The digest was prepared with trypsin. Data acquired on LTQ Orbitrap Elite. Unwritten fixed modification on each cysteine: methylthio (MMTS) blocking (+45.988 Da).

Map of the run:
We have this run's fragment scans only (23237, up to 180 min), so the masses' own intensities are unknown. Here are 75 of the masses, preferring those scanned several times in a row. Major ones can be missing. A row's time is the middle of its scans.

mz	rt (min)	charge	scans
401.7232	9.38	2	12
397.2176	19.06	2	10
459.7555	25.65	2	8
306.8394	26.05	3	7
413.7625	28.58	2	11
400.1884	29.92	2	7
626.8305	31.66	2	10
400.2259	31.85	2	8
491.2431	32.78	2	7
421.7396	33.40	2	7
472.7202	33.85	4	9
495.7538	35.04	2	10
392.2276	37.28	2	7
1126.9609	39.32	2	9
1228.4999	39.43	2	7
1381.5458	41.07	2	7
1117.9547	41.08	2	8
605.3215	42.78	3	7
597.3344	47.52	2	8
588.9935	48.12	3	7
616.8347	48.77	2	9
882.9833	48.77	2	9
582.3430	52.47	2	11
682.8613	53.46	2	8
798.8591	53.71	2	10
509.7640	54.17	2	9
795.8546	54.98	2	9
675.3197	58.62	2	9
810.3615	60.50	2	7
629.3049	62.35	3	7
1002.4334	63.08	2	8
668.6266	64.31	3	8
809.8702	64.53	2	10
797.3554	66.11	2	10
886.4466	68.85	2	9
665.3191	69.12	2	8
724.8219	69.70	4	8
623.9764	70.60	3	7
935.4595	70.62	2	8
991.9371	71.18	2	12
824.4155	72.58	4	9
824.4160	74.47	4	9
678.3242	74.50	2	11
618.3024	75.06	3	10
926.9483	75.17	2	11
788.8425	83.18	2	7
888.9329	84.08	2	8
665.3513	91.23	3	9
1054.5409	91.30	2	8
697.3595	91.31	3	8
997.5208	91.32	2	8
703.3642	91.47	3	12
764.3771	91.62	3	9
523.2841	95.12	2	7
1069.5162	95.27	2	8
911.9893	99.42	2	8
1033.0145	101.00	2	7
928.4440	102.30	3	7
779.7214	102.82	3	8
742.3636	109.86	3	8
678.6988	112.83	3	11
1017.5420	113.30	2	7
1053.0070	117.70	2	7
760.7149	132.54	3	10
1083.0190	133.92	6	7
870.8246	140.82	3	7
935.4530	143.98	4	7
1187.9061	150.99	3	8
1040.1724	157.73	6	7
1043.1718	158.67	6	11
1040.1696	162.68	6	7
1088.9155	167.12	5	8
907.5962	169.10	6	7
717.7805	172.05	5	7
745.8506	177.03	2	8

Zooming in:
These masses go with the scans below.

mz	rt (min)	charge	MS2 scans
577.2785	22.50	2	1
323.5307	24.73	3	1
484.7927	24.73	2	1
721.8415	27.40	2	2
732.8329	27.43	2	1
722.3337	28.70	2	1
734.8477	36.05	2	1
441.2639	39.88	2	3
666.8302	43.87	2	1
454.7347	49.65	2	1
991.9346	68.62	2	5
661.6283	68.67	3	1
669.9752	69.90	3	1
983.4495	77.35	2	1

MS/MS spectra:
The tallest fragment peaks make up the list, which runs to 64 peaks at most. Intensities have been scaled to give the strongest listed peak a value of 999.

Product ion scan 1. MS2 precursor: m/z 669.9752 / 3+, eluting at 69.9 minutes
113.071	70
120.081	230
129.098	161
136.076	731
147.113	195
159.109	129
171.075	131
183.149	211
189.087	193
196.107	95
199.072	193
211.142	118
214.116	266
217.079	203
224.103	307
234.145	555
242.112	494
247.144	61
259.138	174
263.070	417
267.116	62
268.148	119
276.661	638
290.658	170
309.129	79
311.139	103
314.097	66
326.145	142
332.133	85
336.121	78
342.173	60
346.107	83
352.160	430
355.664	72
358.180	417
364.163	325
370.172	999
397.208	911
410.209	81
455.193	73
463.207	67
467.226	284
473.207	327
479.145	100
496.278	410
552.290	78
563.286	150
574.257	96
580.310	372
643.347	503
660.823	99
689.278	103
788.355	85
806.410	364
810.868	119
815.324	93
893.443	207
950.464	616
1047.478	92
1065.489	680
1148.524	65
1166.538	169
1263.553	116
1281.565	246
Annotated peaks: y1 (147.113), y2 (234.145), y3 (397.208), y4 (496.278), y5 (643.347), y6 (806.410), y7 (893.443), y8 (950.464), y9 (1065.489), y10 (1166.538), y11 (1281.565), b2 (242.112), b3 (370.172), b4 (467.226), b5 (580.310), y9-H2O (1047.478), y10-H2O (1148.524), y11-H2O (1263.553), y14-H2O 2+ (810.868), b2-H2O (224.103), b3-H2O (352.160), b5-NH3 (563.286), a1 (113.071), a2 (214.116), int. FV (247.144), int. M(+15.99)D (263.070), int. YF (311.139), int. PIM(+15.99) (358.180), int. YFV (410.209), int. GSYF (455.193), int. PIM(+15.99)D (473.207), int. M(+15.99)DTD (479.145), int. PIM(+15.99)DT (574.257), int. PIM(+15.99)DTD (689.278), imm F (120.081), imm Y (136.076)
Peptide: (+26.02)-NTQPIM(+15.99)DTDGSYFVYSK
Certainty: probable

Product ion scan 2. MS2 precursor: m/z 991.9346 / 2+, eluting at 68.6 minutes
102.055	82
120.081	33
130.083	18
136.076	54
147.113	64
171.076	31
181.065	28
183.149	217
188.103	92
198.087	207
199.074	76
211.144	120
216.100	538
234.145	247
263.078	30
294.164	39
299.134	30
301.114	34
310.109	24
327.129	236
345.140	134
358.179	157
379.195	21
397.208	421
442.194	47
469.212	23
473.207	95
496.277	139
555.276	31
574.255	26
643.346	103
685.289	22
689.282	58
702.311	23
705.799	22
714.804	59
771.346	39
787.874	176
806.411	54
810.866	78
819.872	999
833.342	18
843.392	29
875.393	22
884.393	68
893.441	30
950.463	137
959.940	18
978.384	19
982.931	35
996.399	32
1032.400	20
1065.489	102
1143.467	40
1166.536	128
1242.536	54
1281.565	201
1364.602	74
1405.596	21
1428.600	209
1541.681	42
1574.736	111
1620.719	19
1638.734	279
Compared with scan 1, the neutral mass is about 25.05 Da lighter. Recurring here: scan 1's y4, y5, y6, y7, y8, y9, y10 and y11.
Annotated peaks: y1 (147.113), y2 (234.145), y3 (397.208), y4 (496.277), y5 (643.346), y6 (806.411), y7 (893.441), y8 (950.463), y9 (1065.489), y10 (1166.536), y11 (1281.565), y12 (1428.600), y12 2+ (714.804), y13 (1541.681), y13 2+ (771.346), y14 (1638.734), y14 2+ (819.872), y15 2+ (884.393), b2 (216.100), b3 (345.140), b4 (442.194), b5 (555.276), b6 (702.311), y3-H2O (379.195), y12-CH4SO (1364.602), y12-H2O 2+ (705.799), y14-CH4SO (1574.736), y14-H2O (1620.719), y14-CH4SO 2+ (787.874), y14-H2O 2+ (810.866), y15-H2O 2+ (875.393), b2-H2O (198.087), b2-NH3 (199.074), b3-H2O (327.129), b6-NH3 (685.289), a2 (188.103), parent-CH4SO 2+ (959.940), parent-H2O 2+ (982.931), int. PI-CO (183.149), int. PI (211.144), int. PIM(+15.99) (358.179), int. PIM(+15.99)D (473.207), int. PIM(+15.99)DT (574.255), int. PIM(+15.99)DTD (689.282), imm F (120.081), imm Y (136.076)
Peptide: NTQ(+0.98)PIM(+15.99)DTDGSYFVYSK
Certainty: secure

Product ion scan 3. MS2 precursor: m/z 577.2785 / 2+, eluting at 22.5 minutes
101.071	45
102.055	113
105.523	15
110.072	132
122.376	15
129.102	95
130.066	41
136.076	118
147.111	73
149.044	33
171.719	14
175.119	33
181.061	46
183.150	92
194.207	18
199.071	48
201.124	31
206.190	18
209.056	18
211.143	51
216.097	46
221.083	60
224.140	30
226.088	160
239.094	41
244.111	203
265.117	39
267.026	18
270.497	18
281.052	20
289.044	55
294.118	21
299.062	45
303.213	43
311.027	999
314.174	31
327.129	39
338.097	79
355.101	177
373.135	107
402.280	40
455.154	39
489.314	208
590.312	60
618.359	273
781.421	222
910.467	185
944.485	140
Annotated peaks: y1 (147.111), y2 (303.213), y3 (402.280), y4 (489.314), y5 (618.359), y6 (781.421), y7 (910.467), b3 (373.135), y1-H2O (129.102), a1 (102.055), a2 (216.097), imm Y (136.076)
Peptide: ENEYESVRK
Certainty: secure

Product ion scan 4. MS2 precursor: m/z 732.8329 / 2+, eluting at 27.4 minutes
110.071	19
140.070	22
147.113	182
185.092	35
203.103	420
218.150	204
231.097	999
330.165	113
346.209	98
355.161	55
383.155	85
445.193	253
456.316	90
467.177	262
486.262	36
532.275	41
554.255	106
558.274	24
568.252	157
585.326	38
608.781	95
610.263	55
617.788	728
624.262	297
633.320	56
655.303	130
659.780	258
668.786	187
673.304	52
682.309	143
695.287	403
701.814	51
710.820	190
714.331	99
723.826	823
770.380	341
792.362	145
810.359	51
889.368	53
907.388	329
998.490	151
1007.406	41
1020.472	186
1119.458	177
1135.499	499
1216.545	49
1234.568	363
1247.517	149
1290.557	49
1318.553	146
Annotated peaks: y1 (147.113), y2 (218.150), y3 (346.209), y5 (554.255), y6 (655.303), y7 (792.362), y8 (907.388), y9 (1020.472), y10 (1135.499), y10 2+ (568.252), y11 (1234.568), y11 2+ (617.788), y12 2+ (682.309), b2 (231.097), b3 (330.165), b4 (445.193), b5 (558.274), b6 (673.304), b7 (810.359), b10 (1119.458), b11 (1247.517), b11 2+ (624.262), b12 (1318.553), b12 2+ (659.780), y11-H2O 2+ (608.781), a2 (203.103), a12 (1290.557), parent-H2O 2+ (723.826), imm H (110.071)
Peptide: TEVDIDHTGEQAK with a sodium ion in place of a proton (+21.982 Da); the site is not settled
Certainty: probable

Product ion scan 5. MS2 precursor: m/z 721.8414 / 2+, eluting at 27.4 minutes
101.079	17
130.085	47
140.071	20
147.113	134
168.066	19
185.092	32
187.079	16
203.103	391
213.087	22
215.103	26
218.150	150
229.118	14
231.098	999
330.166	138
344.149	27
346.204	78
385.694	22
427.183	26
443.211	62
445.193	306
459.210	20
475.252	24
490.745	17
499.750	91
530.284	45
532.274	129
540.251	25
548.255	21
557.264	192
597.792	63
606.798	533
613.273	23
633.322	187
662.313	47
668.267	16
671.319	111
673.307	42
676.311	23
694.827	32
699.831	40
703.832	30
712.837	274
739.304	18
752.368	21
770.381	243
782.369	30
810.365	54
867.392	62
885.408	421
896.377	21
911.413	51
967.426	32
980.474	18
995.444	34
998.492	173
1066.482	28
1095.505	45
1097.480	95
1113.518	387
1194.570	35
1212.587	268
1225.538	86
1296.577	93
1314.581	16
Compared with scan 4, this peptide measures about 21.98 Da lighter. Recurring here: scan 4's b2, b3, b4, b6, b7, y1 and y2. Moved by the same mass, divided by the ion's charge: that scan's b10 to 1097.480, b11 to 1225.538, b11 2+ to 613.273, b12 to 1296.577, y5 to 532.274.
Annotated peaks: y1 (147.113), y2 (218.150), y4 (475.252), y5 (532.274), y6 (633.322), y7 (770.381), y7 2+ (385.694), y8 (885.408), y8 2+ (443.211), y9 (998.492), y9 2+ (499.750), y10 (1113.518), y10 2+ (557.264), y11 (1212.587), y11 2+ (606.798), y12 2+ (671.319), b2 (231.098), b3 (330.166), b4 (445.193), b6 (673.307), b7 (810.365), b8 (911.413), b10 (1097.480), b11 (1225.538), b11 2+ (613.273), b12 (1296.577), y1-NH3 (130.085), y7-H2O (752.368), y8-H2O (867.392), y9-H2O (980.474), y9-H2O 2+ (490.745), y10-H2O (1095.505), y10-H2O 2+ (548.255), y11-H2O (1194.570), y11-H2O 2+ (597.792), y12-H2O 2+ (662.313), b2-H2O (213.087), b4-H2O (427.183), a2 (203.103), a7 (782.369), parent-H2O 2+ (712.837), int. VD (215.103), int. EV (229.118)
Peptide: TEVDIDHTGEQAK
Certainty: secure

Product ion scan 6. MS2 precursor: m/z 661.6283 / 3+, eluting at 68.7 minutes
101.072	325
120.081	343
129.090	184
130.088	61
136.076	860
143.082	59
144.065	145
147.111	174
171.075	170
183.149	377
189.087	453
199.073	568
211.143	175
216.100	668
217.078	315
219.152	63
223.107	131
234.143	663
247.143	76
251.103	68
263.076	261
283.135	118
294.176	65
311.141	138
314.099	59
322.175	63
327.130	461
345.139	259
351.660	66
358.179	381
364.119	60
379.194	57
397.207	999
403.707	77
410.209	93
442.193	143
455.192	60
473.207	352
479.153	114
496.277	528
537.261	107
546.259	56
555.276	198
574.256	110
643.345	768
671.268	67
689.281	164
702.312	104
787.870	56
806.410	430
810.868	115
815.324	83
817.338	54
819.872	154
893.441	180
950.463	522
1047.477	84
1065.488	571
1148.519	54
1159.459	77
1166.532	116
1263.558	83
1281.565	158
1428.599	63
The same neutral mass as scan 2, in a different charge state and at about the same time. A modification may sit on another residue here, which would move the fragments between the two sites. The peaks in common include scan 2's y6, y7, y8, y9, y10, y11, y12 and y14 2+.
Annotated peaks: y1 (147.111), y2 (234.143), y3 (397.207), y4 (496.277), y5 (643.345), y5 2+ (322.175), y6 (806.410), y6 2+ (403.707), y7 (893.441), y8 (950.463), y9 (1065.488), y10 (1166.532), y11 (1281.565), y12 (1428.599), y14 2+ (819.872), b3 (345.139), b4 (442.193), b5 (555.276), b6 (702.312), b7 (817.338), y1-NH3 (130.088), y3-H2O (379.194), y9-H2O (1047.477), y10-H2O (1148.519), y11-H2O (1263.558), y14-CH4SO 2+ (787.870), y14-H2O 2+ (810.868), b2-H2O (199.073), b3-H2O (327.130), b5-H2O (537.261), b11-H2O (1159.459), a2 (189.087), int. PI-CO (183.149), int. PI (211.143), int. SY-CO (223.107), int. FV (247.143), int. SY (251.103), int. YF (311.141), int. PIM(+15.99) (358.179), int. M(+15.99)DT (364.119), int. YFV (410.209), int. GSYF (455.192), int. PIM(+15.99)D (473.207), int. PIM(+15.99)DT (574.256), int. PIM(+15.99)DTD (689.281), imm Q (101.072), imm F (120.081), imm Y (136.076)
Peptide: N(+0.98)TQPIM(+15.99)DTDGSYFVYSK
Certainty: probable
Also possible: NTQ(+0.98)PIM(+15.99)DTDGSYFVYSK - outside chance

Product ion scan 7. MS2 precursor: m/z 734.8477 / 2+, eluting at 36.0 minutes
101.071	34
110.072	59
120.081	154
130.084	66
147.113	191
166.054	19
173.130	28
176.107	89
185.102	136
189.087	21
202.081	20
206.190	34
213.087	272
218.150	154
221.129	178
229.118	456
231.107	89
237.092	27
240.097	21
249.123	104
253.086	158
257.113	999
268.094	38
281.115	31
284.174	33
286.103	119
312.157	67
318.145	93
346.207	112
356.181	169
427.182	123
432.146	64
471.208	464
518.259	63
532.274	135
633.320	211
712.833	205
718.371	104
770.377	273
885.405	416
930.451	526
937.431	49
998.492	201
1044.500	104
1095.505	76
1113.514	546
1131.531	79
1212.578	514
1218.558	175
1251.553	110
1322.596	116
Relative to scan 5, this peptide measures about 26.01 Da heavier. The peaks in common include that scan's y2, y5, y6, y7, y8, y9, y10 and y11. Moved by the same mass: that scan's b2 to 257.113, b3 to 356.181, b4 to 471.208, b8 to 937.431, b11 to 1251.553.
Annotated peaks: y1 (147.113), y2 (218.150), y3 (346.207), y5 (532.274), y6 (633.320), y7 (770.377), y8 (885.405), y9 (998.492), y10 (1113.514), y11 (1212.578), b2 (257.113), b3 (356.181), b4 (471.208), b8 (937.431), b11 (1251.553), b12 (1322.596), y1-NH3 (130.084), y10-H2O (1095.505), a2 (229.118), imm Q (101.071), imm H (110.072)
Peptide: (+26.02)-TEVDIDHTGEQAK
Certainty: probable

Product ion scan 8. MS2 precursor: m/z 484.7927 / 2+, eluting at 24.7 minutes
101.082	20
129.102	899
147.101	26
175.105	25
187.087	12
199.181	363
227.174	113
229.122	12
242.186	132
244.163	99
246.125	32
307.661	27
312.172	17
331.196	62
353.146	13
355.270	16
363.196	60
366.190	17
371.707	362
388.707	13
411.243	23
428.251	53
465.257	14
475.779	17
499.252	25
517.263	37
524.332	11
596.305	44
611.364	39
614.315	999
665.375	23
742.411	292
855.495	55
Annotated peaks: y5 (517.263), y6 (614.315), y6 2+ (307.661), b2 (242.186), b3 (355.270), y1-H2O (129.102), y5-H2O (499.252), y6-H2O (596.305)
Peptide: KIIPPSDAK
Certainty: probable

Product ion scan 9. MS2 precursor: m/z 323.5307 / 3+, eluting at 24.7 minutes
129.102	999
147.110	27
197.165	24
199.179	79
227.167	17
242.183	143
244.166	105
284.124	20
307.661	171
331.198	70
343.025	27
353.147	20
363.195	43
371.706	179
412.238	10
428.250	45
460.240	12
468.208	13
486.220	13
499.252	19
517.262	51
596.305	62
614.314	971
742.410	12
Same neutral mass as scan 8, at another charge and at about the same time. Shared peaks include that scan's b2, y5, y6 and y6 2+.
Annotated peaks: y5 (517.262), y6 (614.314), y6 2+ (307.661), b2 (242.183), y1-H2O (129.102), y5-H2O (499.252), y6-H2O (596.305), y8-NH3 2+ (412.238), int. PPSDA (468.208)
Peptide: KIIPPSDAK
Certainty: probable

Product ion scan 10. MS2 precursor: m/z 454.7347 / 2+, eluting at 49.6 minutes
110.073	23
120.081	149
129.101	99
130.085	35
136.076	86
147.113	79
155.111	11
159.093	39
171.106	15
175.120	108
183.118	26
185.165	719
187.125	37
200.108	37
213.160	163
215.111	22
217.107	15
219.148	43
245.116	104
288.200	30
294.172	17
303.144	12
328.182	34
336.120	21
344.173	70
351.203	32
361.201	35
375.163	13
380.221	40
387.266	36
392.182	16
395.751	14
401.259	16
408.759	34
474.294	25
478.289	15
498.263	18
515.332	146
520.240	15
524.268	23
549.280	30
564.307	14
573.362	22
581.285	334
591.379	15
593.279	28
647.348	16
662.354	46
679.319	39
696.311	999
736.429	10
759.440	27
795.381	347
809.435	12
Annotated peaks: y1 (175.120), y2 (361.201), y3 (524.268), y4 (581.285), y5 (696.311), y6 (795.381), b2 (213.160), y2-NH3 (344.173), a2 (185.165), int. DGY (336.120), imm Y (136.076), imm W (159.093)
Peptide: IVDGYWR
Certainty: secure

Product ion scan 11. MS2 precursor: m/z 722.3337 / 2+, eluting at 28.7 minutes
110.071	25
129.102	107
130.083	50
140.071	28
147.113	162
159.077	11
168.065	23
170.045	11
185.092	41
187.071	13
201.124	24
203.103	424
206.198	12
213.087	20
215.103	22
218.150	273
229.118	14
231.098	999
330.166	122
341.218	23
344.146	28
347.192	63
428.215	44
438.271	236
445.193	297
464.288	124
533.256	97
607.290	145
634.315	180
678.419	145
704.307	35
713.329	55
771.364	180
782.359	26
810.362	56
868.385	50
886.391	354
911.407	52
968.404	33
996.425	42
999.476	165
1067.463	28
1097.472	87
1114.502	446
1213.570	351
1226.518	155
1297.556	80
Against scan 5, the neutral mass is about 0.98 Da heavier. Shared peaks include that scan's b2, b3, b4, b7, b8, b10, y1 and y2. Moved by the same mass: scan 5's b11 to 1226.518, b12 to 1297.556, y5 to 533.256, y7 to 771.364, y8 to 886.391.
Annotated peaks: y1 (147.113), y2 (218.150), y3 (347.192), y5 (533.256), y7 (771.364), y8 (886.391), y9 (999.476), y10 (1114.502), y11 (1213.570), y11 2+ (607.290), b2 (231.098), b3 (330.166), b4 (445.193), b7 (810.362), b8 (911.407), b10 (1097.472), b11 (1226.518), b12 (1297.556), y1-H2O (129.102), y2-NH3 (201.124), y8-H2O (868.385), b2-H2O (213.087), a2 (203.103), parent-H2O 2+ (713.329), int. TG (159.077), int. GE (187.071), int. VD (215.103), int. EV (229.118), int. EVD (344.146), imm H (110.071)
Peptide: TEVDIDHTGEQ(+0.98)AK
Certainty: secure

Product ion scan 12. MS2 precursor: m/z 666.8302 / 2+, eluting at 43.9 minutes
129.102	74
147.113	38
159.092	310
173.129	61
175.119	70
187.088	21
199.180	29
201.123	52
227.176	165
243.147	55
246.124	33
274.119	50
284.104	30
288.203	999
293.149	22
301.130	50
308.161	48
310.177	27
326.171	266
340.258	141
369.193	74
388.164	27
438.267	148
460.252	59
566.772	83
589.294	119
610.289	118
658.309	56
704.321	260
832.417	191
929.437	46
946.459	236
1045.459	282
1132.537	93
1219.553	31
Annotated peaks: y1 (175.119), y2 (288.203), y4 (460.252), y5 (589.294), y6 (704.321), y7 (832.417), y8 (946.459), y9 (1132.537), y9 2+ (566.772), y10 2+ (610.289), b2 (201.123), b9 (1045.459), y8-NH3 (929.437), b3-H2O (369.193), a2 (173.129), int. NK (243.147), int. SW-CO (246.124), int. SW (274.119), int. WN (301.130), int. SWN (388.164), imm W (159.092)
Peptide: LSWNKDEGDIR
Certainty: secure

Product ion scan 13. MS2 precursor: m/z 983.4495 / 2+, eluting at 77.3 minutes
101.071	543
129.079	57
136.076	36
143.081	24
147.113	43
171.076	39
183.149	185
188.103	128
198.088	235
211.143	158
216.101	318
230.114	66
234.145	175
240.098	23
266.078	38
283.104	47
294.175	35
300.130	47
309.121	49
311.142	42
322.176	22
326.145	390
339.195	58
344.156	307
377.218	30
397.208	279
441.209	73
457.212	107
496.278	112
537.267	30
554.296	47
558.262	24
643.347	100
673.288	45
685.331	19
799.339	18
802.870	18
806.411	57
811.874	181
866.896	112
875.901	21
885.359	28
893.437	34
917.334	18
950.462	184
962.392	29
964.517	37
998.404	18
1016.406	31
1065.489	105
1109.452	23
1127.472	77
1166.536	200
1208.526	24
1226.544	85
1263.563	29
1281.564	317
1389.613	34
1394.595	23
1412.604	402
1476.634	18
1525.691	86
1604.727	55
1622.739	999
Against scan 2, this peptide measures about 16.97 Da lighter. Recurring here: scan 2's y4, y5, y6, y7, y8, y9, y10 and y11. Moved by the same mass, divided by the ion's charge: that scan's b6 to 685.331, y15 2+ to 875.901.
Annotated peaks: y1 (147.113), y2 (234.145), y3 (397.208), y4 (496.278), y5 (643.347), y6 (806.411), y7 (893.437), y8 (950.462), y9 (1065.489), y10 (1166.536), y11 (1281.564), y12 (1412.604), y13 (1525.691), y14 (1622.739), y14 2+ (811.874), y15 2+ (875.901), b2 (216.101), b3 (344.156), b4 (441.209), b5 (554.296), b6 (685.331), y11-H2O (1263.563), y12-H2O (1394.595), y14-H2O (1604.727), y14-H2O 2+ (802.870), y15-H2O 2+ (866.896), b2-H2O (198.088), b3-H2O (326.145), b5-NH3 (537.267), a2 (188.103), int. PI-CO (183.149), int. PI (211.143), int. TQ (230.114), int. PIMD (457.212), int. PIMDT (558.262), int. PIMDTD (673.288), imm Q (101.071), imm Y (136.076)
Peptide: NTQPIMDTDGSYFVYSK
Certainty: secure

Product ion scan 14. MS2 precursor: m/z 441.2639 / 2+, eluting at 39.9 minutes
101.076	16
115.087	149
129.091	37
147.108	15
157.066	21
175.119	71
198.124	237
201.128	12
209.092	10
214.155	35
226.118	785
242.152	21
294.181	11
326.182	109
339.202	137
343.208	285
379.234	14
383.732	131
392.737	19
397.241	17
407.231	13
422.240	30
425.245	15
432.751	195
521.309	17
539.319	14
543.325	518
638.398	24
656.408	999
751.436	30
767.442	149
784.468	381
Annotated peaks: y1 (175.119), y3 (343.208), y5 (543.325), y6 (656.408), y7 (784.468), y7 2+ (392.737), b2 (226.118), b3 (339.202), b5 (539.319), y3-NH3 (326.182), y6-H2O (638.398), y7-NH3 (767.442), y7-H2O 2+ (383.732), b2-NH3 (209.092), b4-H2O (422.240), b5-H2O (521.309), a2 (198.124), parent-NH3 2+ (432.751), int. QL-CO (214.155), int. QL (242.152)
Peptide: PQLTVPAR
Certainty: secure

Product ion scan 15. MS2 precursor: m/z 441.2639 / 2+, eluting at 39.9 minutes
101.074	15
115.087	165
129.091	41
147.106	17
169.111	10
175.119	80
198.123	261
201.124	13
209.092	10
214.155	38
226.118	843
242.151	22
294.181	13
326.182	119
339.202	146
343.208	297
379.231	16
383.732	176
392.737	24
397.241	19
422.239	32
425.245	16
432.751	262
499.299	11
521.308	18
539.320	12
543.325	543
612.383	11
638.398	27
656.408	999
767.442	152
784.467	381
The same precursor as scan 14 and at about the same time. Recurring here: that scan's b3, b5, y1, y3, y5, y6, y7 and y7 2+.
Annotated peaks: y1 (175.119), y3 (343.208), y5 (543.325), y6 (656.408), y7 (784.467), y7 2+ (392.737), b2 (226.118), b3 (339.202), b5 (539.320), y3-NH3 (326.182), y6-H2O (638.398), y7-NH3 (767.442), y7-H2O 2+ (383.732), b2-NH3 (209.092), b4-H2O (422.239), b5-H2O (521.308), a2 (198.123), parent-NH3 2+ (432.751), int. TV (201.124), int. QL-CO (214.155), int. QL (242.151)
Peptide: PQLTVPAR
Certainty: secure

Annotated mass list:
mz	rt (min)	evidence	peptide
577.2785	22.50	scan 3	ENEYESVRK
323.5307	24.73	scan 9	KIIPPSDAK
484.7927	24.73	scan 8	KIIPPSDAK
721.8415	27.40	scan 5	TEVDIDHTGEQAK
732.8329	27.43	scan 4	TEVDIDHTGEQAK, carrying a sodium ion in place of a proton (+21.982 Da) at an undetermined site
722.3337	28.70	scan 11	TEVDIDHTGEQ(+0.98)AK
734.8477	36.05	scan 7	(+26.02)-TEVDIDHTGEQAK
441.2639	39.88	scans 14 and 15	PQLTVPAR
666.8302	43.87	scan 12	LSWNKDEGDIR
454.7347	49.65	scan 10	IVDGYWR
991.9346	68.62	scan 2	NTQ(+0.98)PIM(+15.99)DTDGSYFVYSK
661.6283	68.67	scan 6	N(+0.98)TQPIM(+15.99)DTDGSYFVYSK (site uncertain)
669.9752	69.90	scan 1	(+26.02)-NTQPIM(+15.99)DTDGSYFVYSK
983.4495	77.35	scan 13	NTQPIMDTDGSYFVYSK